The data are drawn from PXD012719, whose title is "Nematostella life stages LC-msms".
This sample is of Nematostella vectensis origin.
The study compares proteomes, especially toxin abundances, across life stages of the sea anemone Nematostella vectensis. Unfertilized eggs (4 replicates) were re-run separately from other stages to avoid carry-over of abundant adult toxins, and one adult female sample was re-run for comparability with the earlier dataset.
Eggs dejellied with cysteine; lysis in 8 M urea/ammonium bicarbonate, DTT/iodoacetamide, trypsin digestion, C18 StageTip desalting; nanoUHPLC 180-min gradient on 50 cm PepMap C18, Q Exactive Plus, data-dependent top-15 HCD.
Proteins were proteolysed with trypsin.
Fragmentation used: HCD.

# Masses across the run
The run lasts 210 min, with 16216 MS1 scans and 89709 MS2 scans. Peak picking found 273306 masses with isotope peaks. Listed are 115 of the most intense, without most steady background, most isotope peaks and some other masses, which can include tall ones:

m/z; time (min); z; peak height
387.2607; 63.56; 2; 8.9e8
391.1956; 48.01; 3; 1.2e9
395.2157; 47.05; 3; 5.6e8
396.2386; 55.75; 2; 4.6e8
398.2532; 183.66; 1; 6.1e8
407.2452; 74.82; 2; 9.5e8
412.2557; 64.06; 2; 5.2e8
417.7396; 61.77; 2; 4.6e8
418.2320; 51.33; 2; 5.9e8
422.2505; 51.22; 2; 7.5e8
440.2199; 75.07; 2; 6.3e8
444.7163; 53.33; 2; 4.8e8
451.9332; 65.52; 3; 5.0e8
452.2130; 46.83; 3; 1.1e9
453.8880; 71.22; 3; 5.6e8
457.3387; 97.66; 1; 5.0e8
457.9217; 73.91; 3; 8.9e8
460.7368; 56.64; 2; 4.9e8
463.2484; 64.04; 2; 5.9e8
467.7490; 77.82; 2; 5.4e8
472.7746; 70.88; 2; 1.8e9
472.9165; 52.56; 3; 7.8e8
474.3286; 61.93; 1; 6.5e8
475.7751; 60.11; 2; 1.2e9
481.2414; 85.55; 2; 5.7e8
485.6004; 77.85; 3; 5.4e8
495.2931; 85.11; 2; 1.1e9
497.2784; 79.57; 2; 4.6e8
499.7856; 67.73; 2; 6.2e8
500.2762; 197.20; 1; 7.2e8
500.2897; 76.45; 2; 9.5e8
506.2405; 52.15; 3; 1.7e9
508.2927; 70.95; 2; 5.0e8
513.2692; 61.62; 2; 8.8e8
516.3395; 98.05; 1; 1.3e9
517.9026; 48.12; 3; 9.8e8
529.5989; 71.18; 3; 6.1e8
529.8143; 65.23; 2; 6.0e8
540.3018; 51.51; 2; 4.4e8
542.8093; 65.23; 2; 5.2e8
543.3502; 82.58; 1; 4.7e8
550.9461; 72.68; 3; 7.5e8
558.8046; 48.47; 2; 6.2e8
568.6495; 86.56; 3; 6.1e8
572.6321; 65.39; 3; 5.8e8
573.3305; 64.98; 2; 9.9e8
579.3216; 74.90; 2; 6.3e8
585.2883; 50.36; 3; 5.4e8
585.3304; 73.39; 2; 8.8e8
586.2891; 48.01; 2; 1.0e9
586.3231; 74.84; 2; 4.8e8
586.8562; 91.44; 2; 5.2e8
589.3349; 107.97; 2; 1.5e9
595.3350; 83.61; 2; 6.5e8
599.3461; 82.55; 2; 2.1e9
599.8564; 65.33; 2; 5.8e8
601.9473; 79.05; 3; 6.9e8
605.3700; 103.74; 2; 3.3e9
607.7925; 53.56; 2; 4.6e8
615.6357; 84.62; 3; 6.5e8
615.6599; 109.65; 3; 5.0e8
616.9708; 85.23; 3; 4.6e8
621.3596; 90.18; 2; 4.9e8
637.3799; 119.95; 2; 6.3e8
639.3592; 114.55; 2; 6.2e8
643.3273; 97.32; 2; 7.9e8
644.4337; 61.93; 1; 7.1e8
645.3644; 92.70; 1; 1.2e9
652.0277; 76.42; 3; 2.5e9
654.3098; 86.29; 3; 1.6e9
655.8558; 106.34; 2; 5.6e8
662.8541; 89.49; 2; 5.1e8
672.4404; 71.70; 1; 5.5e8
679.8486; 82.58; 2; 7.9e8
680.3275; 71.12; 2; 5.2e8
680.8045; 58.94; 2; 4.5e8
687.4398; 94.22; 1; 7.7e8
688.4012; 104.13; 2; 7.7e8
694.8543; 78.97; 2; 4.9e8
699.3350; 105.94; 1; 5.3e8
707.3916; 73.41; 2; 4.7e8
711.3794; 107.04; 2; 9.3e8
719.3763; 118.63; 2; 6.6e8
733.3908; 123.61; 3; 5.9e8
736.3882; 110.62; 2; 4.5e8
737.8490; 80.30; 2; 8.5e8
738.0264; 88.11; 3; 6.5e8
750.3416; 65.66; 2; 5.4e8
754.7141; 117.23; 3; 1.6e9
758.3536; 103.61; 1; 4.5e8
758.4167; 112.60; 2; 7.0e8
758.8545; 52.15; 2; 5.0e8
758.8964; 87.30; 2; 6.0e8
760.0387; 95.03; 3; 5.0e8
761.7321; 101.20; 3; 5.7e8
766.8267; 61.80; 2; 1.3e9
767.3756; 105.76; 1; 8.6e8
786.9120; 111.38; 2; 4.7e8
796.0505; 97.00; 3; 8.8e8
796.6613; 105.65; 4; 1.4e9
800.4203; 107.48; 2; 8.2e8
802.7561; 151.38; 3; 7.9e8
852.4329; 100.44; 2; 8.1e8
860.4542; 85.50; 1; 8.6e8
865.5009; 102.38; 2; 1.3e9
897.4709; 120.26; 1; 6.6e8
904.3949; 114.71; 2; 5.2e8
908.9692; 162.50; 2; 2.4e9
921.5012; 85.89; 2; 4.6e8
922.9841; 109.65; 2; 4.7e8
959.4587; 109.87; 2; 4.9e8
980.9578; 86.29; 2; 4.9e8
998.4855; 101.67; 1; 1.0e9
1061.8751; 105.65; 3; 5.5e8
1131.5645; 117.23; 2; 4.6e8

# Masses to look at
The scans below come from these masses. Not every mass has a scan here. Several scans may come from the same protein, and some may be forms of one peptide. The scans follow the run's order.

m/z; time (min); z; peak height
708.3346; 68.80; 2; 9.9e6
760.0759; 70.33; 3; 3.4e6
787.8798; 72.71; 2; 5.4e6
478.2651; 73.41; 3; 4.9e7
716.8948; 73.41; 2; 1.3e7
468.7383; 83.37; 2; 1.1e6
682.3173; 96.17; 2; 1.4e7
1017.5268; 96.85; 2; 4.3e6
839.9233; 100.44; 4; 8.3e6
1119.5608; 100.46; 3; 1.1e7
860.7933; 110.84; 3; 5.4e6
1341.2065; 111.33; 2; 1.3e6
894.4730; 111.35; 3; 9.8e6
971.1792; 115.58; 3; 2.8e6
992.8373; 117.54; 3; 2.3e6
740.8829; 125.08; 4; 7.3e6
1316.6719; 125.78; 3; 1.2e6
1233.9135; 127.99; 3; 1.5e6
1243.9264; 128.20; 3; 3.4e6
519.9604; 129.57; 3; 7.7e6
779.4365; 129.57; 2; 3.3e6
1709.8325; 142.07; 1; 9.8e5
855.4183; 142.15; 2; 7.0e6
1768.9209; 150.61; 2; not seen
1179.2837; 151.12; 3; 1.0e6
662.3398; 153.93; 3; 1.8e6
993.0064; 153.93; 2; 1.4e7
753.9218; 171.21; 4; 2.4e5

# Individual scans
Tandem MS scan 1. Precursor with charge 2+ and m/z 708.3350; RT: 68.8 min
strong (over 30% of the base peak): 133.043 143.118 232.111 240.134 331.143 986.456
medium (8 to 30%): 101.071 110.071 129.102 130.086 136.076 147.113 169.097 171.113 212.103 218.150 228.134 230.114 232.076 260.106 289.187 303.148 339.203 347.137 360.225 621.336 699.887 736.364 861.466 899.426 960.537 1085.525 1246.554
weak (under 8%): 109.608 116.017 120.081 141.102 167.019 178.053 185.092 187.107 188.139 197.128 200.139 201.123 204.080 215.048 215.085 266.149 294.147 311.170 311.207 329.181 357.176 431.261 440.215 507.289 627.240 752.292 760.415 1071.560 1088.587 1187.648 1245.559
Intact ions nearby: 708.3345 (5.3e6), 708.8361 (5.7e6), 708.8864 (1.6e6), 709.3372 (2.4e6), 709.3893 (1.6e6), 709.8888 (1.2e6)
Rank 1: VAC[Carbamidomethyl]VSYDNFAAAK
Confidence in the match: high
Interpreted peaks: 133.043 is imm(C(cam)) | 986.456 is y9 | 331.143 is b3 | 232.111 is internal-C[Carbamidomethyl]V-CO | 143.118 is a2 | 171.113 is b2 | 129.102 is y1-H2O | 1085.525 is y10 | 147.113 is y1 | 260.106 is internal-C[Carbamidomethyl]V | 232.076 is internal-AC[Carbamidomethyl] | 899.426 is y8 | 736.364 is y7 | 289.187 is y3 | 360.225 is y4 | 621.336 is y6 | 218.150 is y2 | 136.076 is imm(Y) | 303.148 is a3 | 130.086 is y1-NH3 | 169.097 is internal-VS-H2O | 347.137 is internal-C[Carbamidomethyl]VS | 1246.554 is y11 iso1 | 1245.559 is y11 | 200.139 is y2-H2O | 311.170 is y6²⁺ | 507.289 is y5 | 120.081 is imm(F) | 187.107 is internal-VS | 204.080 is internal-AC[Carbamidomethyl]-CO | 201.123 is y2-NH3

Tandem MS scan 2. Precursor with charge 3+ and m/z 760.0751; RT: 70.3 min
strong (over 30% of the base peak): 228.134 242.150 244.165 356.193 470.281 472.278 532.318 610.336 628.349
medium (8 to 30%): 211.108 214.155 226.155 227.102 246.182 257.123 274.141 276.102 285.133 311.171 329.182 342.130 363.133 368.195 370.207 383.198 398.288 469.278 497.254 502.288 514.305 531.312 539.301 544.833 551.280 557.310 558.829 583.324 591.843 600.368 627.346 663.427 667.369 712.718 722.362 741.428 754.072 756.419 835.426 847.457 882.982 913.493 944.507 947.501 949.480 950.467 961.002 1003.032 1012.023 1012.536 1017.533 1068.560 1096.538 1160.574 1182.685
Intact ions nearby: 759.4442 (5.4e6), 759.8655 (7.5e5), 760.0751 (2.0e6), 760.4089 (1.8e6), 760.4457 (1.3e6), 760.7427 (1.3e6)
Rank 1: AAIEEAHLNFPEDLKKPEVK
Confidence in the match: medium
Interpreted peaks: 470.281 is y8-NH3²⁺ | 472.278 is y4 | 246.182 is y2 | 847.457 is y14²⁺ | 591.843 is y10²⁺ | 1182.685 is y10 | 600.368 is y5 | 1012.023 is y17²⁺ | 949.480 is b9 | 1096.538 is b10 | 1068.560 is y18²⁺ | 712.718 is y18³⁺ | 947.501 is y16²⁺ | 583.324 is y10-NH3²⁺ | 882.982 is y15²⁺ | 754.072 is parent-H2O³⁺ | 1003.032 is y17-H2O²⁺ | 342.130 is internal-PED | 835.426 is b8

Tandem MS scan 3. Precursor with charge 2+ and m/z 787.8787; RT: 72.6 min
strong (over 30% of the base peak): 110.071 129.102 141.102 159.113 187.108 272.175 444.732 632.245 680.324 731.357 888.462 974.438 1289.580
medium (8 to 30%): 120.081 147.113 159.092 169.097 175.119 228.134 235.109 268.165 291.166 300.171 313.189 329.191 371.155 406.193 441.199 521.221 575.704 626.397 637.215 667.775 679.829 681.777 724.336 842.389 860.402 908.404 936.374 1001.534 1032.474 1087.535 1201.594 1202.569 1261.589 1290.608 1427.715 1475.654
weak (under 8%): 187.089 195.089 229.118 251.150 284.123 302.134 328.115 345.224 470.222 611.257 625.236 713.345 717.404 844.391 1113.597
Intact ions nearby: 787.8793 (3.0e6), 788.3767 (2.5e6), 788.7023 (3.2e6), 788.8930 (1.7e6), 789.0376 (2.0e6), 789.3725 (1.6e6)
Rank 1: VSVSDLNEPIDDGSK
Confidence in the match: high
Interpreted peaks: 731.357 is y7 | 187.108 is b2 | 974.438 is y9 | 129.102 is y1-H2O | 159.113 is a2 | 1289.580 is y12 | 406.193 is y4 | 1202.569 is y11 | 268.165 is b3-H2O | 1087.535 is y10 | 291.166 is y3 | 521.221 is y5 | 860.402 is y8 | 147.113 is y1 | 169.097 is b2-H2O | 842.389 is y8-H2O | 441.199 is internal-PIDD | 713.345 is y7-H2O | 284.123 is internal-VSD-H2O | 844.391 is b8 | 302.134 is internal-VSD | 470.222 is b5-H2O

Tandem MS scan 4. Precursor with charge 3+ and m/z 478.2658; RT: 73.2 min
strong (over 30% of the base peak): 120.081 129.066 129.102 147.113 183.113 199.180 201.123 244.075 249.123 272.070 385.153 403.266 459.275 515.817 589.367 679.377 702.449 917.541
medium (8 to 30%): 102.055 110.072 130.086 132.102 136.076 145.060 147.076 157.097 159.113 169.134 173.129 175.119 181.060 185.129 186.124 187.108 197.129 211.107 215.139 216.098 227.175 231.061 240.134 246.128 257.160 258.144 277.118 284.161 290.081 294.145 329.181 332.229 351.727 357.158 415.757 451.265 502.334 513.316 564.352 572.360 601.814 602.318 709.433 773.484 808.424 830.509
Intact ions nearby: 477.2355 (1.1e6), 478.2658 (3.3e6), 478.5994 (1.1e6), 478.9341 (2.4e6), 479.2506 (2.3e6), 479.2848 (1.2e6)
Rank 1: EC[Carbamidomethyl]ILSGALSVAGKK
Confidence in the match: high
Interpreted peaks: 129.102 is y1-H2O | 589.367 is y6 | 272.070 is b2-H2O | 917.541 is y10 | 459.275 is y10²⁺ | 403.266 is y4 | 515.817 is y11²⁺ | 147.113 is y1 | 702.449 is y7 | 385.153 is b3-H2O | 216.098 is internal-SGA | 130.086 is y1-NH3 | 830.509 is y9 | 102.055 is a1 | 502.334 is y5 | 332.229 is y3 | 290.081 is b2 | 415.757 is y9²⁺ | 258.144 is internal-LSG | 329.181 is internal-LSGA | 257.160 is internal-AGK | 773.484 is y8 | 240.134 is internal-LSG-H2O | 351.727 is y7²⁺ | 572.360 is y12²⁺

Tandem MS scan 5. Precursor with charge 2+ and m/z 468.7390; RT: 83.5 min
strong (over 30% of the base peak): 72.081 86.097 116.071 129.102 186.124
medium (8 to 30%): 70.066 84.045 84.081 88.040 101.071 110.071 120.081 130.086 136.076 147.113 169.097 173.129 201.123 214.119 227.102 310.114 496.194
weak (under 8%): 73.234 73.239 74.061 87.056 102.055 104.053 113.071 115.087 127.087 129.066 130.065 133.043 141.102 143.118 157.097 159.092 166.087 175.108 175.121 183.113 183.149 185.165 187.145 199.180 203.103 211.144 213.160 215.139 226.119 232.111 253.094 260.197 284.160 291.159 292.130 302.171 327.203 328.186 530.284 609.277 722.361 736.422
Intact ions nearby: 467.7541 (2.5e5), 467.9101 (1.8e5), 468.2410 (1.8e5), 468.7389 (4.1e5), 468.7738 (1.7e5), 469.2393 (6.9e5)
Rank 1: TTVLDYQP
Confidence in the match: low
Interpreted peaks: 86.097 is imm(L/I) | 72.081 is imm(V) | 116.071 is y1 | 70.066 is imm(P) | 136.076 is imm(Y) | 84.045 is imm(Q-NH3) | 201.123 is internal-TV | 173.129 is internal-TV-CO | 101.071 is imm(Q) | 88.040 is imm(D) | 227.102 is y2-NH3 | 74.061 is a1 | 185.165 is internal-VL-CO | 284.160 is b3-H2O | 203.103 is b2 | 328.186 is internal-VLD | 213.160 is internal-VL | 183.113 is internal-TV-H2O | 530.284 is b5 | 226.119 is y2-H2O | 302.171 is b3 | 292.130 is internal-YQ | 175.108 is a2

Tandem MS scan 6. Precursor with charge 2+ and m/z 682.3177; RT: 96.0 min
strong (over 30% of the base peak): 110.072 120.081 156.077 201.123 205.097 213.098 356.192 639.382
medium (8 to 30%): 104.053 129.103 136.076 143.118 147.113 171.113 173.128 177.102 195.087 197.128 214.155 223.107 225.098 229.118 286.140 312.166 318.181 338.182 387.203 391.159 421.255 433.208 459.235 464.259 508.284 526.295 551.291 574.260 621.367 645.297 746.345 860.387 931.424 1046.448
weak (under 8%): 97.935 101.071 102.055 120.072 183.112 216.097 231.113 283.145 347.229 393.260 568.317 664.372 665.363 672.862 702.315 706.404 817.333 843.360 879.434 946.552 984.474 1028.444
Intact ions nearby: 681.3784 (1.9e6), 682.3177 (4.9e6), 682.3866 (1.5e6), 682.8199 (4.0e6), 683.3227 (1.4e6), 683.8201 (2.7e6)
Rank 1: FGLDANTADFVGH
Confidence in the match: high
Interpreted peaks: 120.081 is imm(F) | 110.072 is imm(H) | 213.098 is y2 | 205.097 is b2 | 156.077 is y1 | 201.123 is internal-LD-CO | 860.387 is y8 | 645.297 is y6 | 312.166 is y3 | 746.345 is y7 | 1046.448 is y10 | 229.118 is internal-LD | 171.113 is internal-GL | 459.235 is y4 | 574.260 is y5 | 143.118 is internal-GL-CO | 177.102 is a2 | 433.208 is b4 | 931.424 is y9 | 286.140 is internal-GLD | 318.181 is b3 | 195.087 is y2-H2O | 843.360 is y8-NH3 | 216.097 is internal-NT | 702.315 is b7-NH3 | 1028.444 is y10-H2O

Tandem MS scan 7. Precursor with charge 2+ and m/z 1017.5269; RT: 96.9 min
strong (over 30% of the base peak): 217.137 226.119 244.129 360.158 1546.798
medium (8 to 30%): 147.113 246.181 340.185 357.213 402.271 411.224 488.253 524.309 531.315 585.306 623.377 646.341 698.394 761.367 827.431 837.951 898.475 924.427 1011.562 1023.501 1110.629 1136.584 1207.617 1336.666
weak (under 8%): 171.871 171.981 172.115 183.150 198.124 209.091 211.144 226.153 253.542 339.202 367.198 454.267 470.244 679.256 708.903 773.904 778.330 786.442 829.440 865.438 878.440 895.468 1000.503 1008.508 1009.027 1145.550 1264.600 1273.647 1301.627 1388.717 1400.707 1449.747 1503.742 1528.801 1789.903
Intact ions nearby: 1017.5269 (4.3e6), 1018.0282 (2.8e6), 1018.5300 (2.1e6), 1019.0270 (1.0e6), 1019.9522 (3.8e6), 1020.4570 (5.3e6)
Rank 1: MLDKPIEAIVYDDEGVVK
Confidence in the match: high
Interpreted peaks: 1546.798 is y14 | 244.129 is internal-DK | 360.158 is b3 | 217.137 is a2 | 1023.501 is y9 | 924.427 is y8 | 1207.617 is y11 | 246.181 is y2 | 531.315 is y5 | 1136.584 is y10 | 837.951 is y15²⁺ | 646.341 is y6 | 1336.666 is y12 | 411.224 is internal-PIEA | 1011.562 is b9 | 402.271 is y4 | 147.113 is y1 | 488.253 is b4 | 1110.629 is b10 | 761.367 is y7 | 827.431 is b7 | 623.377 is internal-PIEAIV | 524.309 is internal-PIEAI | 357.213 is internal-LDK | 698.394 is b6 | 340.185 is internal-PIE | 898.475 is b8 | 585.306 is b5 | 1449.747 is y13 | 895.468 is y16²⁺ | 183.150 is internal-PI-CO | 211.144 is internal-PI | 1503.742 is b13 | 1388.717 is b12 | 470.244 is b4-H2O | 773.904 is y14²⁺ | 829.440 is y15-NH3²⁺ | 454.267 is internal-LDKP | 1528.801 is y14-H2O | 226.153 is internal-KP

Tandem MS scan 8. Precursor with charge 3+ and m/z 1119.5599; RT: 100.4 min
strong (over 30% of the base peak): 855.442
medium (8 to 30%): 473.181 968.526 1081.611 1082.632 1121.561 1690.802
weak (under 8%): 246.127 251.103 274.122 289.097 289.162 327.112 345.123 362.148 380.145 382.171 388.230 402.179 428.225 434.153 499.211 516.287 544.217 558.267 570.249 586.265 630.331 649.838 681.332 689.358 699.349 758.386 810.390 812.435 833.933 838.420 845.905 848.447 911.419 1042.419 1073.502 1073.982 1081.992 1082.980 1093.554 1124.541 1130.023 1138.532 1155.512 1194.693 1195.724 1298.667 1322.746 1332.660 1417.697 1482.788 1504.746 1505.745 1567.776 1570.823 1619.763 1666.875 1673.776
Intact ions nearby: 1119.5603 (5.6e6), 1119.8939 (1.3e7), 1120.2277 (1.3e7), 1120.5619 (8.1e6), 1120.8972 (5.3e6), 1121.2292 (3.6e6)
Rank 1: C[Carbamidomethyl]IC[Carbamidomethyl]LLNHPIPNTADAPSC[Carbamidomethyl]QIIIPQNQVNR
Confidence in the match: high
Interpreted peaks: 855.442 is y7 | 1081.611 is y9 | 968.526 is y8 | 1690.802 is b15 | 1121.561 is b9 | 473.181 is internal-PSC[Carbamidomethyl]Q | 586.265 is internal-PSC[Carbamidomethyl]QI | 1194.693 is y10 | 428.225 is y7²⁺ | 1619.763 is b14 | 699.349 is internal-PSC[Carbamidomethyl]QII | 911.419 is b7 | 1666.875 is y14 | 838.420 is y7-NH3 | 1138.532 is b20²⁺ | 246.127 is a2 | 630.331 is y5 | 499.211 is internal-PNTAD | 833.933 is y14²⁺ | 289.162 is y2 | 434.153 is b3 | 327.112 is internal-PSC[Carbamidomethyl]-H2O | 1322.746 is y11 | 289.097 is internal-C[Carbamidomethyl]Q | 570.249 is internal-PNTADA | 345.123 is internal-PSC[Carbamidomethyl] | 1673.776 is b15-NH3 | 1482.788 is y12 | 274.122 is b2 | 1505.745 is b13 iso1 | 1504.746 is b13 | 845.905 is b15²⁺ | 388.230 is y3 | 758.386 is y6 | 1130.023 is b20-NH3²⁺ | 1332.660 is b11 | 1081.992 is b19²⁺ | 402.179 is internal-C[Carbamidomethyl]QI | 681.332 is internal-PQNQVN | 810.390 is b14²⁺ | 516.287 is y4

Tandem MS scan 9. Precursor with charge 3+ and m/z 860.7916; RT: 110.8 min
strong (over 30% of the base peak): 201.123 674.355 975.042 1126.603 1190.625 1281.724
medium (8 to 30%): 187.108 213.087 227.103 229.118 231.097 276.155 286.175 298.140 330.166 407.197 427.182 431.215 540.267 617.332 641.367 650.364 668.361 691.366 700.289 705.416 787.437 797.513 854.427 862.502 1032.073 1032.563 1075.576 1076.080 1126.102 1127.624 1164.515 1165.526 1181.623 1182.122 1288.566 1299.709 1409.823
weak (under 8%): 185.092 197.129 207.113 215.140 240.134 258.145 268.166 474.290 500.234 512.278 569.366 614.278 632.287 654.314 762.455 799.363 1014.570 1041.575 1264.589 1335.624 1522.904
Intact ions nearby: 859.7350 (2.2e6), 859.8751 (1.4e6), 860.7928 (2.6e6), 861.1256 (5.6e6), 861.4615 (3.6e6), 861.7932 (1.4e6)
Rank 1: TVETSNPEAELKPGLNLLGPIMEK
Confidence in the match: high
Interpreted peaks: 1281.724 is y12 | 975.042 is y18²⁺ | 201.123 is b2 | 674.355 is y6 | 1190.625 is y22²⁺ | 1126.603 is y21²⁺ iso1 | 427.182 is internal-PEAE | 1076.080 is y20²⁺ iso1 | 407.197 is y3 | 540.267 is internal-PEAEL | 1182.122 is y22-NH3²⁺ | 330.166 is b3 | 668.361 is internal-PEAELK | 787.437 is y7 | 617.332 is y5 | 1126.102 is y21²⁺ | 298.140 is internal-PEA | 1075.576 is y20²⁺ | 1409.823 is y13 | 227.103 is internal-PE | 1032.073 is y19²⁺ | 213.087 is internal-ET-H2O | 431.215 is b4 | 231.097 is internal-ET | 276.155 is y2 | 1181.623 is y22-H2O²⁺ | 705.416 is y13²⁺ | 641.367 is y12²⁺ | 229.118 is internal-VE | 614.278 is b6-H2O | 500.234 is b5-H2O | 1014.570 is y9 | 258.145 is y2-H2O | 268.166 is internal-PGL | 1522.904 is y14 | 632.287 is b6

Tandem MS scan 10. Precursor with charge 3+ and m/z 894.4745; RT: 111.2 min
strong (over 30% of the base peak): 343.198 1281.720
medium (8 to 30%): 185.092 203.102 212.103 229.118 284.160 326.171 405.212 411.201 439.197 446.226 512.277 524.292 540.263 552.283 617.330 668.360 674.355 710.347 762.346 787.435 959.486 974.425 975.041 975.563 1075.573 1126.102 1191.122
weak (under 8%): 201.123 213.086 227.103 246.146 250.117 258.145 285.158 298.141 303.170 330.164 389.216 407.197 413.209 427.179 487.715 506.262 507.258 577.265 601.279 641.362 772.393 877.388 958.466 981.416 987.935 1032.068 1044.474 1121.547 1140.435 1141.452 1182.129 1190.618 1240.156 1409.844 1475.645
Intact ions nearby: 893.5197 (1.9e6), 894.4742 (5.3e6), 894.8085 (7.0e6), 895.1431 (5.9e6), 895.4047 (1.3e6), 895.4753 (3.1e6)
Compared with scan 9, the neutral mass is about 101.05 Da heavier. Shared peaks include that scan's y7, y12, y12²⁺, y18²⁺, y19²⁺, y20²⁺, y21²⁺ and y22²⁺.
Rank 1: TTVETSNPEAELKPGLNLLGPIMEK
Confidence in the match: high
Interpreted peaks: 1281.720 is y12 | 975.041 is y18²⁺ | 284.160 is b3-H2O | 674.355 is y6 | 185.092 is b2-H2O | 203.102 is b2 | 1126.102 is y21²⁺ | 668.360 is internal-PEAELK | 1075.573 is y20²⁺ | 617.330 is y5 | 787.435 is y7 | 540.263 is internal-PEAEL | 1240.156 is y23²⁺ | 1032.068 is y19²⁺ | 427.179 is internal-PEAE | 407.197 is y3 | 1190.618 is y22²⁺ | 330.164 is internal-TVE | 641.362 is y12²⁺ | 601.279 is b6-H2O | 413.209 is b4-H2O | 298.141 is internal-PEA | 258.145 is y2-H2O

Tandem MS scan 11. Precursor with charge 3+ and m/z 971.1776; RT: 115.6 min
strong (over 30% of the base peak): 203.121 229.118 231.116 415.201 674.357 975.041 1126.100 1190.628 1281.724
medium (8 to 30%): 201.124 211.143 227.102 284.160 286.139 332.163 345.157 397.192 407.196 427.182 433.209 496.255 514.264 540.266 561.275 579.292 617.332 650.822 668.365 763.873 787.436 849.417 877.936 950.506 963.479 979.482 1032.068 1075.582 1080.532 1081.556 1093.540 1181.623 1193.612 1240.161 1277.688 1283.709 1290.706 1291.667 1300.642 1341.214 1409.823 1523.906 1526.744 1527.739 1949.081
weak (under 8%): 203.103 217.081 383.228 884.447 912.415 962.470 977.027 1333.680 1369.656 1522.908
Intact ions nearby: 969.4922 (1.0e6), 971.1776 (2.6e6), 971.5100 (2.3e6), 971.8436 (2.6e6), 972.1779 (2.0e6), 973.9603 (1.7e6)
Relative to scan 10, this peptide measures about 230.11 Da heavier. The peaks in common include scan 10's y7, y12, y18²⁺, y19²⁺, y20²⁺, y21²⁺, y22²⁺ and y23²⁺. Moved by the same mass: that scan's b2 to 433.209 (b4 here).
Rank 1: VMTTVETSNPEAELKPGLNLLGPIMEK
Confidence in the match: high
Interpreted peaks: 1281.724 is y12 | 1190.628 is y22²⁺ | 975.041 is y18²⁺ | 203.121 is a2 | 1126.100 is y21²⁺ | 229.118 is internal-VE | 231.116 is b2 | 674.357 is y6 | 415.201 is b4-H2O | 1341.214 is y25²⁺ | 1240.161 is y23²⁺ | 1075.582 is y20²⁺ | 201.124 is internal-TV | 227.102 is internal-PE | 1181.623 is y22-H2O²⁺ | 1409.823 is y13 | 427.182 is internal-PEAE | 514.264 is b5-H2O | 617.332 is y5 | 540.266 is internal-PEAEL | 787.436 is y7 | 1032.068 is y19²⁺ | 668.365 is internal-PEAELK | 332.163 is b3 | 1949.081 is y18 | 407.196 is y3 | 433.209 is b4 | 1523.906 is y14 iso1 | 211.143 is internal-PI | 203.103 is internal-TT | 1522.908 is y14

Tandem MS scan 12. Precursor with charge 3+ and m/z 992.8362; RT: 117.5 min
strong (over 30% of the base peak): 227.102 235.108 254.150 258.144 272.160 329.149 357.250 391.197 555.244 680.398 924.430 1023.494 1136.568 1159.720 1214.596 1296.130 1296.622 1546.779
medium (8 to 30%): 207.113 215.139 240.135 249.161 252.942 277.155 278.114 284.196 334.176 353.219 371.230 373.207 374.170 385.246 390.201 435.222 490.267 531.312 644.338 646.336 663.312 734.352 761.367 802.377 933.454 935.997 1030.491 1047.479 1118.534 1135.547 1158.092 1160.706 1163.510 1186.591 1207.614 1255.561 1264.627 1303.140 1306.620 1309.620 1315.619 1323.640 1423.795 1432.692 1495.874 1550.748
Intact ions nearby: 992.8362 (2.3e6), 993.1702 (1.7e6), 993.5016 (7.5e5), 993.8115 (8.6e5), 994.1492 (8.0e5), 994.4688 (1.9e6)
Rank 1: LSAIYGGTYM[Oxidation]LDKPIEAIVYDDEGVVK via the M+1 peak
Confidence in the match: fairly high
Interpreted peaks: 254.150 is b3-H2O | 1296.622 is y23²⁺ iso1 | 272.160 is b3 | 1296.130 is y23²⁺ | 391.197 is internal-IYGG | 1214.596 is y22²⁺ | 924.430 is y8 | 1023.494 is y9 | 1546.779 is y14 | 357.250 is a4 | 1136.568 is y10 | 531.312 is y5 | 761.367 is y7 | 278.114 is internal-YGG | 646.336 is y6 | 1186.591 is b11 | 1207.614 is y11 | 334.176 is internal-IYG | 435.222 is internal-SAIY | 284.196 is internal-AIV | 385.246 is b4 | 644.338 is b7-H2O

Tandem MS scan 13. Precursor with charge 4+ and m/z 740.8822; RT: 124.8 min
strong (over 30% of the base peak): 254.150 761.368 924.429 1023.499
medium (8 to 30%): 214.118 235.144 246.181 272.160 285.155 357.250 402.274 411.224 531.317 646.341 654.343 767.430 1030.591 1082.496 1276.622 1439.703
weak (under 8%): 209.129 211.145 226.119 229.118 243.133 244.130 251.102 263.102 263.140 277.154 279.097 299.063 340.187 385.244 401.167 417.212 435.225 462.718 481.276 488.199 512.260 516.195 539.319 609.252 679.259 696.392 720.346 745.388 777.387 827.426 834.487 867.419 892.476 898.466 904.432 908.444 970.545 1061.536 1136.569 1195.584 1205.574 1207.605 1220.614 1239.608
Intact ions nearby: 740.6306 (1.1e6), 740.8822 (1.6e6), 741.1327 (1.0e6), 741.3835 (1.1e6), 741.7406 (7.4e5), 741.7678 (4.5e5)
Rank 1: LSAIYGGTYMLDKPIEAIVYDDEGVVK via the M+1 peak
Confidence in the match: fairly high
Interpreted peaks: 924.429 is y8 | 761.368 is y7 | 1023.499 is y9 | 254.150 is b3-H2O | 272.160 is b3 | 646.341 is y6 | 357.250 is a4 | 531.317 is y5 | 246.181 is y2 | 402.274 is y4 | 411.224 is internal-PIEA | 235.144 is internal-VY-CO | 340.187 is internal-PIE | 462.718 is y8²⁺ | 385.244 is b4 | 908.444 is b9-H2O | 435.225 is internal-SAIY | 263.140 is internal-VY | 277.154 is internal-IY | 745.388 is b8-H2O | 211.145 is internal-PI | 401.167 is internal-DEGV | 243.133 is internal-IE | 279.097 is internal-YD | 229.118 is internal-LD | 244.130 is internal-DK | 251.102 is internal-YD-CO

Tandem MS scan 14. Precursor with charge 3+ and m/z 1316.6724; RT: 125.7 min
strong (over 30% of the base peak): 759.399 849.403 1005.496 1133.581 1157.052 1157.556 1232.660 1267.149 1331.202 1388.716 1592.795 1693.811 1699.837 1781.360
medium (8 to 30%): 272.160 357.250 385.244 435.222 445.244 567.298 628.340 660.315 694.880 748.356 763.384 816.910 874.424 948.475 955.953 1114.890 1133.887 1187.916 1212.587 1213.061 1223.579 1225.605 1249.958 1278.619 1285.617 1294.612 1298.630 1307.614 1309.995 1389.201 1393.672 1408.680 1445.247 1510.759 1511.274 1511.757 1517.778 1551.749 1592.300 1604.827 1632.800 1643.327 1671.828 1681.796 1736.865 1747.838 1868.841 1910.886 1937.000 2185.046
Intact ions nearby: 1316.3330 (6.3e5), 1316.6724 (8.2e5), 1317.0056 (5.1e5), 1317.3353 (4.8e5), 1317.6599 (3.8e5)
Rank 1: LSAIYGGTYMLDKPIEAIVYDDEGVVKGVTSQGETAR via the M+2 peak
Confidence in the match: high
Interpreted peaks: 1005.496 is y10 | 1133.581 is y11 | 1388.716 is y26²⁺ | 759.399 is y15²⁺ | 1267.149 is y24²⁺ | 1232.660 is y12 | 1331.202 is y25²⁺ | 849.403 is y8 | 1592.795 is y29²⁺ iso1 | 1781.360 is y33²⁺ | 1699.837 is y32²⁺ | 272.160 is b3 | 357.250 is a4 | 816.910 is y16²⁺ | 1285.617 is b12 | 1511.757 is b14 iso1 | 694.880 is y14²⁺ | 1632.800 is y16 | 385.244 is b4 | 1309.995 is parent-H2O³⁺ | 1643.327 is b31²⁺ | 1445.247 is y27²⁺ | 748.356 is y7 | 955.953 is y18²⁺ | 567.298 is y11²⁺ | 1592.300 is y29²⁺ | 1910.886 is y18 | 435.222 is internal-SAIY | 874.424 is y17²⁺ | 1510.759 is b14 | 1225.605 is y34³⁺ | 1747.838 is y17 | 948.475 is y9 | 1937.000 is b18 | 1517.778 is y15

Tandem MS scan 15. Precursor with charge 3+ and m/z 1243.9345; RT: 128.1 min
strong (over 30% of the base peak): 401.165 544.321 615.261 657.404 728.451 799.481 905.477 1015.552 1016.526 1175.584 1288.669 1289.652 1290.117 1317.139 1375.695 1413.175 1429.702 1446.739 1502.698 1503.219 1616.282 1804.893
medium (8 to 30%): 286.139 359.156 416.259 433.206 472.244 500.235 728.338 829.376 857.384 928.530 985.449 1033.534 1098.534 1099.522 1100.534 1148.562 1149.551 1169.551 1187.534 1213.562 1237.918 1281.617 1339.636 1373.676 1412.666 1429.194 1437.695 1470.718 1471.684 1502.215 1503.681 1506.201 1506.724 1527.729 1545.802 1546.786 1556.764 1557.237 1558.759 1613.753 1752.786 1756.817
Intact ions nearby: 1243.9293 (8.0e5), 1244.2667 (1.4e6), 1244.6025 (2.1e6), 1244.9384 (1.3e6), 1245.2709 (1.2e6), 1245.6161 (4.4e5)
Rank 1: FGLDANTADFVGHAMALEIN[Deamidated]DSYKDQPFGQTVEK
Confidence in the match: medium
Other possibilities: FGLDANTADFVGHAMALEINDSYKDQ[Deamidated]PFGQTVEK (very low)
Interpreted peaks for the first candidate: 905.477 is y8 | 1290.117 is y23²⁺ | 1413.175 is y25²⁺ | 1281.617 is y23-NH3²⁺ | 1470.718 is y26²⁺ | 1506.201 is y27²⁺ | 1237.918 is parent-H2O³⁺ | 1148.562 is y10 | 1339.636 is y24²⁺ | 1033.534 is y9 | 433.206 is b4 | 1756.817 is y15 | 1613.753 is y29²⁺

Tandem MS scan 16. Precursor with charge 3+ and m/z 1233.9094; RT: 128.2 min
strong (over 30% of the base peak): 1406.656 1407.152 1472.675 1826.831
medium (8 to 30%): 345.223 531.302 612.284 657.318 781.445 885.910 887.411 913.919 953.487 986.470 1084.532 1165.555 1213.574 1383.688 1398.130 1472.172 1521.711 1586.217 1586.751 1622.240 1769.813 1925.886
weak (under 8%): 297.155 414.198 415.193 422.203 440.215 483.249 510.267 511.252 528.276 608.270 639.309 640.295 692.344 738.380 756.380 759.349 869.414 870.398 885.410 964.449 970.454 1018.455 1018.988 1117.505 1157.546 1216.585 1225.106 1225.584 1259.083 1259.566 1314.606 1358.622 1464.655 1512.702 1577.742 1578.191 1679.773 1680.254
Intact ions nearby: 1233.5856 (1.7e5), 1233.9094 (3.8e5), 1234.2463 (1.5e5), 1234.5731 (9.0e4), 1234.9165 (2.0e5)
Rank 1: IAGTNAEVMPAQWEFQVGPC[Carbamidomethyl]EGIEMGDHLWVAR via the M+1 peak
Confidence in the match: fairly high
Interpreted peaks: 1407.152 is y24²⁺ iso1 | 1826.831 is y16 | 1472.675 is y25²⁺ iso1 | 1406.656 is y24²⁺ | 781.445 is y6 | 913.919 is y16²⁺ | 1383.688 is y12 | 887.411 is b9 | 1472.172 is y25²⁺ | 1213.574 is y10 | 1769.813 is y15 | 1925.886 is y17 | 531.302 is y4 | 953.487 is y8 | 1521.711 is y26²⁺ | 1084.532 is y9 | 345.223 is y3 | 1398.130 is y24-NH3²⁺ | 1586.217 is y27²⁺ | 885.910 is y15²⁺ iso1 | 657.318 is b7 | 1165.555 is y20²⁺ | 440.215 is b5-NH3 | 640.295 is b7-NH3 | 738.380 is b8-H2O | 639.309 is b7-H2O | 870.398 is b9-NH3 | 1512.702 is y13 | 297.155 is internal-PAQ | 1577.742 is y27-NH3²⁺ | 756.380 is b8 | 885.410 is y15²⁺ | 869.414 is b9-H2O | 511.252 is b6-NH3 | 1018.988 is y18-NH3²⁺ | 528.276 is b6 | 692.344 is y12²⁺ | 414.198 is internal-NAEV | 759.349 is internal-PAQWEF | 510.267 is b6-H2O

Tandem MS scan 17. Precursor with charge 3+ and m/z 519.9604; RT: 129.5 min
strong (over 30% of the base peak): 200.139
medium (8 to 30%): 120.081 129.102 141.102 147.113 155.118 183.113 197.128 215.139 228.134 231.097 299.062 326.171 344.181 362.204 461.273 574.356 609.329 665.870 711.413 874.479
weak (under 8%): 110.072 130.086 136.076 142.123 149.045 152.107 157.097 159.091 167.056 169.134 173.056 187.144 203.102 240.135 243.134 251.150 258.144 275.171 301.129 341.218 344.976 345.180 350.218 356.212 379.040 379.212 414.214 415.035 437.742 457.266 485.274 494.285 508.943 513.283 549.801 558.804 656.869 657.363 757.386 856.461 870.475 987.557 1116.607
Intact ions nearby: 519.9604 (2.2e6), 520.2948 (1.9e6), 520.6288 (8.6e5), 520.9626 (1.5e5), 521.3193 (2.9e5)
Rank 1: NILTEIYHIVSQK
Confidence in the match: high
Interpreted peaks: 200.139 is a2 | 874.479 is y7 | 228.134 is b2 | 609.329 is y10²⁺ | 711.413 is y6 | 231.097 is internal-TE | 665.870 is y11²⁺ | 129.102 is y1-H2O | 326.171 is internal-LTE-H2O | 362.204 is y3 | 197.128 is internal-LT-H2O | 344.181 is internal-LTE | 461.273 is y4 | 215.139 is internal-LT | 574.356 is y5 | 147.113 is y1 | 187.144 is internal-LT-CO | 110.072 is imm(H) | 136.076 is imm(Y) | 414.214 is internal-IYH | 130.086 is y1-NH3 | 558.804 is y9²⁺ | 987.557 is y8 | 356.212 is y6²⁺ | 203.102 is internal-TE-CO | 494.285 is y8²⁺ | 1116.607 is y9 | 258.144 is y2-NH3 | 549.801 is y9-H2O²⁺ | 437.742 is y7²⁺ | 341.218 is b3 | 301.129 is internal-YH | 657.363 is y11-NH3²⁺ | 656.869 is y11-H2O²⁺ | 856.461 is y7-H2O | 243.134 is internal-EI | 485.274 is y8-H2O²⁺ | 345.180 is y3-NH3 | 457.266 is internal-ILTE | 513.283 is internal-YHIV | 275.171 is y2 | 251.150 is internal-HI | 350.218 is internal-HIV

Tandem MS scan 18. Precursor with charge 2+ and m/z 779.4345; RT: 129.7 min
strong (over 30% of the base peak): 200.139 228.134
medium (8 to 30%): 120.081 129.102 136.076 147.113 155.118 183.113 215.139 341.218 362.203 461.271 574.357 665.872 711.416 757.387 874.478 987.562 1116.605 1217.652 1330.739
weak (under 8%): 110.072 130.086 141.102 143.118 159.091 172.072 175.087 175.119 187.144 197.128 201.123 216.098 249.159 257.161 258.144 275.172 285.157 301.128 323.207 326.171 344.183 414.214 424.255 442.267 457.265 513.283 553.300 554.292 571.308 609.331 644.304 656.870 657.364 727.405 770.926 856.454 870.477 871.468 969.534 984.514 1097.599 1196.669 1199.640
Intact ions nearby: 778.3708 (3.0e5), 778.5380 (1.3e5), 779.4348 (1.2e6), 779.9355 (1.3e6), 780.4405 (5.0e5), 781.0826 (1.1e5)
The same neutral mass as scan 17, in a different charge state and at about the same time. Recurring here: that scan's y4, y5, y6, y7, y8, y9, y10²⁺ and y11²⁺.
Rank 1: NILTEIYHIVSQK
Confidence in the match: high
Interpreted peaks: 200.139 is a2 | 228.134 is b2 | 1217.652 is y10 | 874.478 is y7 | 341.218 is b3 | 1330.739 is y11 | 362.203 is y3 | 129.102 is y1-H2O | 711.416 is y6 | 665.872 is y11²⁺ | 461.271 is y4 | 1116.605 is y9 | 987.562 is y8 | 147.113 is y1 | 574.357 is y5 | 136.076 is imm(Y) | 215.139 is internal-LT | 609.331 is y10²⁺ | 110.072 is imm(H) | 553.300 is b5-H2O | 414.214 is internal-IYH | 130.086 is y1-NH3 | 424.255 is b4-H2O | 326.171 is internal-LTE-H2O | 344.183 is internal-LTE | 442.267 is b4 | 258.144 is y2-NH3 | 1196.669 is b10 | 197.128 is internal-LT-H2O | 1097.599 is b9 | 571.308 is b5 | 216.098 is internal-SQ | 984.514 is b8 | 657.364 is y11-NH3²⁺ | 656.870 is y11-H2O²⁺ | 770.926 is parent-NH3²⁺ | 1199.640 is y10-H2O | 257.161 is y2-H2O | 187.144 is internal-LT-CO | 513.283 is internal-YHIV | 301.128 is internal-YH | 275.172 is y2 | 457.265 is internal-ILTE | 323.207 is b3-H2O

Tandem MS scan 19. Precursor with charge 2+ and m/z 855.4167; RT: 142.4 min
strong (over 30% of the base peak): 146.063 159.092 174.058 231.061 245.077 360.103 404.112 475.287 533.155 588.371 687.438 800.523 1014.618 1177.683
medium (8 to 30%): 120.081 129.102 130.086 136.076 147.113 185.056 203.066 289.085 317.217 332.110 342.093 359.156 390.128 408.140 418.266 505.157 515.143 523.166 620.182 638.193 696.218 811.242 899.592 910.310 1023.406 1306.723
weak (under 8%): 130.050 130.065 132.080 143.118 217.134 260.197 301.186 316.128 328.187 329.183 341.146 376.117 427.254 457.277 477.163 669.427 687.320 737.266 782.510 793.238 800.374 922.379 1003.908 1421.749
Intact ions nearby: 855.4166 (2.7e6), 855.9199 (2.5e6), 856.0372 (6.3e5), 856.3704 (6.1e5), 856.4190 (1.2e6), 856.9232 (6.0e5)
Rank 1: [Acetyl]-MDDEYDVIVLGTGLK
Confidence in the match: high
Interpreted peaks: 475.287 is y5 | 360.103 is internal-DDE | 174.058 is b1 | 800.523 is y8 | 533.155 is b4 | 687.438 is y7 | 1014.618 is y10 | 588.371 is y6 | 404.112 is b3 | 1177.683 is y11 | 245.077 is internal-DE | 231.061 is internal-DD | 146.063 is a1 | 899.592 is y9 | 811.242 is b6 | 696.218 is b5 | 136.076 is imm(Y) | 910.310 is b7 | 317.217 is y3 | 129.102 is y1-H2O | 418.266 is y4 | 289.085 is b2 | 342.093 is internal-DDE-H2O | 147.113 is y1 | 203.066 is internal-DD-CO | 523.166 is internal-DDEY | 505.157 is a4 | 130.086 is y1-NH3 | 408.140 is internal-DEY | 1023.406 is b8 | 390.128 is internal-DEY-H2O | 515.143 is b4-H2O | 1306.723 is y12 | 457.277 is y5-H2O | 427.254 is internal-DVIV | 328.187 is internal-DVI | 260.197 is y2 | 329.183 is internal-LGTG | 376.117 is a3 | 793.238 is b6-H2O | 1421.749 is y13 | 782.510 is y8-H2O | 669.427 is y7-H2O

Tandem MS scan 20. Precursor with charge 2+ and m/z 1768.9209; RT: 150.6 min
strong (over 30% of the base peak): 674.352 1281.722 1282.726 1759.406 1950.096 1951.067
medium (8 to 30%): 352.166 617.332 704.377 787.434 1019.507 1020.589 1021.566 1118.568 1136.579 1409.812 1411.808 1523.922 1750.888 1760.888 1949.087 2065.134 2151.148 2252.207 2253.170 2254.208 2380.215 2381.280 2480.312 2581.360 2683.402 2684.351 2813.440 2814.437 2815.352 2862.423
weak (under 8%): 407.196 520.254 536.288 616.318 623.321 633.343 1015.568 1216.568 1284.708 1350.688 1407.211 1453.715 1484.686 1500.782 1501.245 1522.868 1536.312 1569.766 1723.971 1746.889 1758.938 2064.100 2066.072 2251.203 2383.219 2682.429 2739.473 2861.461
Rank 1: GFFIASVMTTVETSN[Deamidated]PEAELKPGLNLLGPIMEK via the M+2 peak
Confidence in the match: fairly high
Interpreted peaks: 1282.726 is y12 iso1 | 1281.722 is y12 | 674.352 is y6 | 1950.096 is y18 iso1 | 1759.406 is parent-NH3²⁺ | 617.332 is y5 | 1949.087 is y18 | 1409.812 is y13 | 1136.579 is b11-H2O | 704.377 is b7-H2O | 2814.437 is y26 iso1 | 2252.207 is y21 | 352.166 is b3 | 2151.148 is y20 | 787.434 is y7 | 2480.312 is y23 | 2581.360 is y24 | 2813.440 is y26 | 1758.938 is parent-H2O²⁺ | 623.321 is b6 | 1407.211 is y26²⁺ | 2682.429 is y25 | 1453.715 is b14-H2O | 536.288 is b5 | 2064.100 is y19 | 407.196 is y3 | 2861.461 is b27

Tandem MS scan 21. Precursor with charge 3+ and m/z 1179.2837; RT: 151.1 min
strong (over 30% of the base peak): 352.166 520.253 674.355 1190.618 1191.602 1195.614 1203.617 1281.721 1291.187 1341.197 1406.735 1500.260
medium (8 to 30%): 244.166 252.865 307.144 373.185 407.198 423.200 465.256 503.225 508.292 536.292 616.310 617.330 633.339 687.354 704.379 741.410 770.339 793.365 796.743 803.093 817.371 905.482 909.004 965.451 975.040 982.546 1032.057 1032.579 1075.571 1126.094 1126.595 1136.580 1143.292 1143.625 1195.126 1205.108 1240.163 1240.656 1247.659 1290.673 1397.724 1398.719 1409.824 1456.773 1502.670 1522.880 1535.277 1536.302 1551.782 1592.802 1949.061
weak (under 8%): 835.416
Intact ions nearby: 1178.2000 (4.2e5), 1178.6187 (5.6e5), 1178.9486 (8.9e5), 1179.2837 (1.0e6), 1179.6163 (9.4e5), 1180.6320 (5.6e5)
Rank 1: GFFIASVMTTVETSNPEAELKPGLNLLGPIMEK via the M+2 peak
Confidence in the match: high
Interpreted peaks: 1281.721 is y12 | 1406.735 is y26²⁺ | 352.166 is b3 | 674.355 is y6 | 1341.197 is y25²⁺ | 1190.618 is y22²⁺ | 617.330 is y5 | 1126.595 is y21²⁺ iso1 | 536.292 is b5 | 704.379 is b7-H2O | 1240.656 is y23²⁺ iso1 | 1949.061 is y18 | 1522.880 is y14 | 1409.824 is y13 | 1290.673 is y24²⁺ | 1136.580 is b11-H2O | 1240.163 is y23²⁺ | 1397.724 is y26-H2O²⁺ | 508.292 is a5 | 975.040 is y18²⁺ | 1535.277 is y29²⁺ | 407.198 is y3 | 1126.094 is y21²⁺ | 465.256 is b4 | 1032.057 is y19²⁺ | 1075.571 is y20²⁺ | 835.416 is b8-H2O

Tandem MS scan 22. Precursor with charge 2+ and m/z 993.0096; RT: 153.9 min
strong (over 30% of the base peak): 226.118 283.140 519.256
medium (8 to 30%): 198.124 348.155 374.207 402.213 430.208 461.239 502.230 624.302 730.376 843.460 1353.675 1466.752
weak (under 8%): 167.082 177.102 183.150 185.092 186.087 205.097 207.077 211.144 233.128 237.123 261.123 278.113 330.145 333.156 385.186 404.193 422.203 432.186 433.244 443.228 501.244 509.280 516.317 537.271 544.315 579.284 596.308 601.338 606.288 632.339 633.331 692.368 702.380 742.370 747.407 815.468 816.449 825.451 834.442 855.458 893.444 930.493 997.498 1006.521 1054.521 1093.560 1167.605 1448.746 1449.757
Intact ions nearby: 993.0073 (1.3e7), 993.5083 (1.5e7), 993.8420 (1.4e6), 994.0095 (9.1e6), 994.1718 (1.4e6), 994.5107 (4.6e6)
Rank 1: SPYLYPLYGLGEIPQGFA
Confidence in the match: high
Interpreted peaks: 519.256 is y5 | 226.118 is internal-PQ | 283.140 is internal-PQG | 430.208 is internal-PQGF | 348.155 is b3 | 461.239 is b4 | 624.302 is b5 | 374.207 is internal-PYL | 502.230 is y5-NH3 | 1353.675 is b12 | 1466.752 is b13 | 198.124 is internal-PQ-CO | 596.308 is a5 | 177.102 is internal-GF-CO | 632.339 is y6 | 261.123 is internal-PY | 537.271 is internal-PYLY | 544.315 is internal-PLYGL | 237.123 is y2 | 205.097 is internal-GF | 997.498 is b8 | 834.442 is b7 | 433.244 is a4 | 1054.521 is b9 | 233.128 is internal-PY-CO | 606.288 is b5-H2O | 330.145 is b3-H2O | 1167.605 is b10 | 422.203 is y4 | 185.092 is b2 | 211.144 is internal-PL | 443.228 is b4-H2O | 183.150 is internal-PL-CO | 1449.757 is b13-H2O iso1 | 167.082 is b2-H2O | 601.338 is internal-PLYGLG | 333.156 is internal-QGF | 404.193 is y4-H2O | 1448.746 is b13-H2O | 747.407 is internal-PYLYPL | 186.087 is internal-QG

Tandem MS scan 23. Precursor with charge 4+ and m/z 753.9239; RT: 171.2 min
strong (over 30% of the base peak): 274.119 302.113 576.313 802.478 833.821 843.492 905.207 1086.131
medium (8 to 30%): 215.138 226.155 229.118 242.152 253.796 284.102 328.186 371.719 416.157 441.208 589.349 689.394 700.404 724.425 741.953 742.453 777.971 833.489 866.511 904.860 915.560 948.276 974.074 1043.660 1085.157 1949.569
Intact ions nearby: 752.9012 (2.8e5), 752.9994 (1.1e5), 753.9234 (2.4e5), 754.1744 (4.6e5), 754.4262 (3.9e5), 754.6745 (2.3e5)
Rank 1: DWNVDLVPKFIMAGGNLVKILIGSGVTR
Confidence in the match: fairly high
Interpreted peaks: 1086.131 is y21²⁺ | 274.119 is a2 | 576.313 is y6 | 302.113 is b2 | 843.492 is y17²⁺ | 802.478 is y8 | 689.394 is y7 | 284.102 is b2-H2O | 724.425 is y21³⁺ | 229.118 is internal-DL | 777.971 is y16²⁺ | 742.453 is y15²⁺ | 328.186 is internal-VDL | 915.560 is y9 | 226.155 is internal-PK | 416.157 is b3 | 833.489 is y24³⁺ | 866.511 is y25³⁺ | 1043.660 is y10

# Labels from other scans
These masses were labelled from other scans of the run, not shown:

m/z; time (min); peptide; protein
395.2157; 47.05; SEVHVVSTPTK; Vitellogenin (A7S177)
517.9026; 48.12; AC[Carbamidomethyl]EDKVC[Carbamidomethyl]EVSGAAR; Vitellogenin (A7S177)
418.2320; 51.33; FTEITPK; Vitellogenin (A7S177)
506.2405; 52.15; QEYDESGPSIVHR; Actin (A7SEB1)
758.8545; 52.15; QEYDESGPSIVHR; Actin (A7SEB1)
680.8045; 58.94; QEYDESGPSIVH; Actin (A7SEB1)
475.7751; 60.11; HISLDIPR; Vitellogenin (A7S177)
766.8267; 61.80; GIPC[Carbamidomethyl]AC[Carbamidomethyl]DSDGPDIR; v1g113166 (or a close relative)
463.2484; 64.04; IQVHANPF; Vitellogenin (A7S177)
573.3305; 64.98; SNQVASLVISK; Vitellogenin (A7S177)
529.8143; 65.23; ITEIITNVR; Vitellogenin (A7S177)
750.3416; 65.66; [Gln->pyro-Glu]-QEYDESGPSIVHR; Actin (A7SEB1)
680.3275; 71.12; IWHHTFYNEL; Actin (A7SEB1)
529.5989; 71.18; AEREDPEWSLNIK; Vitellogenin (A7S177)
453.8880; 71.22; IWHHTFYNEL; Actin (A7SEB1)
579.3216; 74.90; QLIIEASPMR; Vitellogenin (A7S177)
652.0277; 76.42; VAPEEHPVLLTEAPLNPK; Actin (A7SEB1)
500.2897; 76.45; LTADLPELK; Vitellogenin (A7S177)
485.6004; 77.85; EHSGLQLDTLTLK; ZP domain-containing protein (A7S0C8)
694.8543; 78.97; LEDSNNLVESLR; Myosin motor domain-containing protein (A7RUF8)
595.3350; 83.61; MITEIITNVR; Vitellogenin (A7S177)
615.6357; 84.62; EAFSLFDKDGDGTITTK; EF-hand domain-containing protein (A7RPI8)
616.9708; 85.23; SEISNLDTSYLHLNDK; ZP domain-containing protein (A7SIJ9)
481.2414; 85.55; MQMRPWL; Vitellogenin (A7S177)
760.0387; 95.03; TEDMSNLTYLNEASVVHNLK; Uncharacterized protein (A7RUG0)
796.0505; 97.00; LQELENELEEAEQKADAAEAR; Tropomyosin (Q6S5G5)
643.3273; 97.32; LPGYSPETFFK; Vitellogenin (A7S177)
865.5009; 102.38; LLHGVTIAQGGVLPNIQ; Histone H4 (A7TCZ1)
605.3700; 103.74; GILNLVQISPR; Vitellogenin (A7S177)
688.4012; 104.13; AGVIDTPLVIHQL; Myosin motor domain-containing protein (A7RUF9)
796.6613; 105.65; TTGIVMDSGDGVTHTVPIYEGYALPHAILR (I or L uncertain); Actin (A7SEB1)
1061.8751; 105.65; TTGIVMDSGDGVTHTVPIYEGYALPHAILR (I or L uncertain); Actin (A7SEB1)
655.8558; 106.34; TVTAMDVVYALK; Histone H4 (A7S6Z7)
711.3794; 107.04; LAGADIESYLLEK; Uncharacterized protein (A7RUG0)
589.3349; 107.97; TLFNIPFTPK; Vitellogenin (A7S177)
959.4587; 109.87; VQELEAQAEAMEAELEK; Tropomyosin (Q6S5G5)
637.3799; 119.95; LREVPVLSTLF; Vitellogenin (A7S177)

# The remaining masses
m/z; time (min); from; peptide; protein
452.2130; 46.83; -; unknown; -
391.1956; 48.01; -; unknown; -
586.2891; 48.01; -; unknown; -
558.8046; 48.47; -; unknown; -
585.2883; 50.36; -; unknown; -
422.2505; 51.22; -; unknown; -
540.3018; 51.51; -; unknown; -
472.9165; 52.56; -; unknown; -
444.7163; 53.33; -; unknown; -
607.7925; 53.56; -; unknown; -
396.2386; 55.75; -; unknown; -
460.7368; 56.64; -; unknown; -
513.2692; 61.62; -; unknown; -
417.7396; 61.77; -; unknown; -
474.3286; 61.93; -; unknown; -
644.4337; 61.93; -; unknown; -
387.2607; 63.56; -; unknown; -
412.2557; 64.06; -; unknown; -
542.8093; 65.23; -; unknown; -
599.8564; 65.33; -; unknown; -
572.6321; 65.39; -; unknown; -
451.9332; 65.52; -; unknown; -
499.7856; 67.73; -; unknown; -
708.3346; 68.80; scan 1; VAC[Carbamidomethyl]VSYDNFAAAK; Rab GDP dissociation inhibitor (A7RW44)
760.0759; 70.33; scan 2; AAIEEAHLNFPEDLKKPEVK (uncertain); -
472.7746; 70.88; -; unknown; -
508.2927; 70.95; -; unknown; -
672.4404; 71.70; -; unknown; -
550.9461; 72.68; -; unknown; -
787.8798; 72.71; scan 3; VSVSDLNEPIDDGSK; Rab GDP dissociation inhibitor (A7RW44)
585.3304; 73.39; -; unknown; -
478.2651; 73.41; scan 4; EC[Carbamidomethyl]ILSGALSVAGKK; Rab GDP dissociation inhibitor (A7RW44)
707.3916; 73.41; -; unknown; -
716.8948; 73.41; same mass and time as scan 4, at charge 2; EC[Carbamidomethyl]ILSGALSVAGKK; Rab GDP dissociation inhibitor (A7RW44)
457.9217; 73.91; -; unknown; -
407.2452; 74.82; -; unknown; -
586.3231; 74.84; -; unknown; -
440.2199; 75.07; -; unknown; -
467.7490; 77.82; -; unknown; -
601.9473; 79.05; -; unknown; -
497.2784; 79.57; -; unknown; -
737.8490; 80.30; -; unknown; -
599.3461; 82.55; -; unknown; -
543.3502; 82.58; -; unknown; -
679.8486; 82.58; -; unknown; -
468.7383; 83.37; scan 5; TTVLDYQP (only a guess); Glutamine synthetase (A7S6S5), if the peptide is right
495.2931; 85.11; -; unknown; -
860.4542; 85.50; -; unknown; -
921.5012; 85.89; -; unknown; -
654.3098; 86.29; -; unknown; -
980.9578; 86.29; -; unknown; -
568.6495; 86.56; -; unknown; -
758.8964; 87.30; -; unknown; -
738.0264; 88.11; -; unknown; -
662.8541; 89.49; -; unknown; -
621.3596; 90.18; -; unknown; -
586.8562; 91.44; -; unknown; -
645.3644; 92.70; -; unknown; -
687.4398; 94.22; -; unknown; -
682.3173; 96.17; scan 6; FGLDANTADFVGH; Rab GDP dissociation inhibitor (A7RW44)
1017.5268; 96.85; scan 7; MLDKPIEAIVYDDEGVVK; Rab GDP dissociation inhibitor (A7RW44)
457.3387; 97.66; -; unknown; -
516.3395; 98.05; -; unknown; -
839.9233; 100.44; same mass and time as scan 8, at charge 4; C[Carbamidomethyl]IC[Carbamidomethyl]LLNHPIPNTADAPSC[Carbamidomethyl]QIIIPQNQVNR; Rab GDP dissociation inhibitor (A7RW44)
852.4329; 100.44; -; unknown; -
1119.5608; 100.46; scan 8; C[Carbamidomethyl]IC[Carbamidomethyl]LLNHPIPNTADAPSC[Carbamidomethyl]QIIIPQNQVNR; Rab GDP dissociation inhibitor (A7RW44)
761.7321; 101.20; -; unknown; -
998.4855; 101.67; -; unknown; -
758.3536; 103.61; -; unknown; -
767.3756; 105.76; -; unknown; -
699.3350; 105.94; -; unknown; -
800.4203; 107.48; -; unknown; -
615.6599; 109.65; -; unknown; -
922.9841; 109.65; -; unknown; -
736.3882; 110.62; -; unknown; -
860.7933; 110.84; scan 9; TVETSNPEAELKPGLNLLGPIMEK; Rab GDP dissociation inhibitor (A7RW44)
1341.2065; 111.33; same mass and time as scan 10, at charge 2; TTVETSNPEAELKPGLNLLGPIMEK; Rab GDP dissociation inhibitor (A7RW44)
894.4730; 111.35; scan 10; TTVETSNPEAELKPGLNLLGPIMEK; Rab GDP dissociation inhibitor (A7RW44)
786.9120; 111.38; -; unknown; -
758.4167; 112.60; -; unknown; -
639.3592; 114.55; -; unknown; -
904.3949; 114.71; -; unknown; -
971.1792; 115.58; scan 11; VMTTVETSNPEAELKPGLNLLGPIMEK; Rab GDP dissociation inhibitor (A7RW44)
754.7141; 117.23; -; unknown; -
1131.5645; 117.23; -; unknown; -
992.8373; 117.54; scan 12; LSAIYGGTYM[Oxidation]LDKPIEAIVYDDEGVVK via the M+1 peak; Rab GDP dissociation inhibitor (A7RW44)
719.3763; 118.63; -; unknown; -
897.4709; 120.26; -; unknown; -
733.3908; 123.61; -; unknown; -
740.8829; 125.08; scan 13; LSAIYGGTYMLDKPIEAIVYDDEGVVK via the M+1 peak; Rab GDP dissociation inhibitor (A7RW44)
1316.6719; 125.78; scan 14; LSAIYGGTYMLDKPIEAIVYDDEGVVKGVTSQGETAR via the M+2 peak; Rab GDP dissociation inhibitor (A7RW44)
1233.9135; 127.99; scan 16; IAGTNAEVMPAQWEFQVGPC[Carbamidomethyl]EGIEMGDHLWVAR via the M+1 peak; Glutamine synthetase (A7S6S5)
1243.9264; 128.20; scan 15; FGLDANTADFVGHAMALEIN[Deamidated]DSYKDQPFGQTVEK (uncertain); Rab GDP dissociation inhibitor (A7RW44)
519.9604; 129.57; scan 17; NILTEIYHIVSQK; Ras-related protein Rab-11A (A7ST02)
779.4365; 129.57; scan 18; NILTEIYHIVSQK; Ras-related protein Rab-11A (A7ST02)
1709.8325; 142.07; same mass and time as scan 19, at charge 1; [Acetyl]-MDDEYDVIVLGTGLK; Rab GDP dissociation inhibitor (A7RW44)
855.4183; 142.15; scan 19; [Acetyl]-MDDEYDVIVLGTGLK; Rab GDP dissociation inhibitor (A7RW44)
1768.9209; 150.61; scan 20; GFFIASVMTTVETSN[Deamidated]PEAELKPGLNLLGPIMEK via the M+2 peak; Rab GDP dissociation inhibitor (A7RW44)
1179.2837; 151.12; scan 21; GFFIASVMTTVETSNPEAELKPGLNLLGPIMEK via the M+2 peak; Rab GDP dissociation inhibitor (A7RW44)
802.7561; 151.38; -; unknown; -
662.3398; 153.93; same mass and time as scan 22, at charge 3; SPYLYPLYGLGEIPQGFA; Rab GDP dissociation inhibitor (A7RW44)
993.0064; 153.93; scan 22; SPYLYPLYGLGEIPQGFA; Rab GDP dissociation inhibitor (A7RW44)
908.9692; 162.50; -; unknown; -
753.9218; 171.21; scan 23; DWNVDLVPKFIMAGGNLVKILIGSGVTR; Rab GDP dissociation inhibitor (A7RW44)
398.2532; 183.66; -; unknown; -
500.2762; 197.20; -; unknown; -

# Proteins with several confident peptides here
- Scans 1, 3, 4, 6, 7, 8, 9, 10, 11, 12, 13, 14, 15, 19, 20, 21, 22 and 23: 16 peptides of Rab GDP dissociation inhibitor (NEMVEDRAFT_v1g163393, A7RW44). These scans cover residues 1-29, 74-101, 178-211, 225-242, 244-280, 304-332, 338-383 and 385-399 of its 446 residues.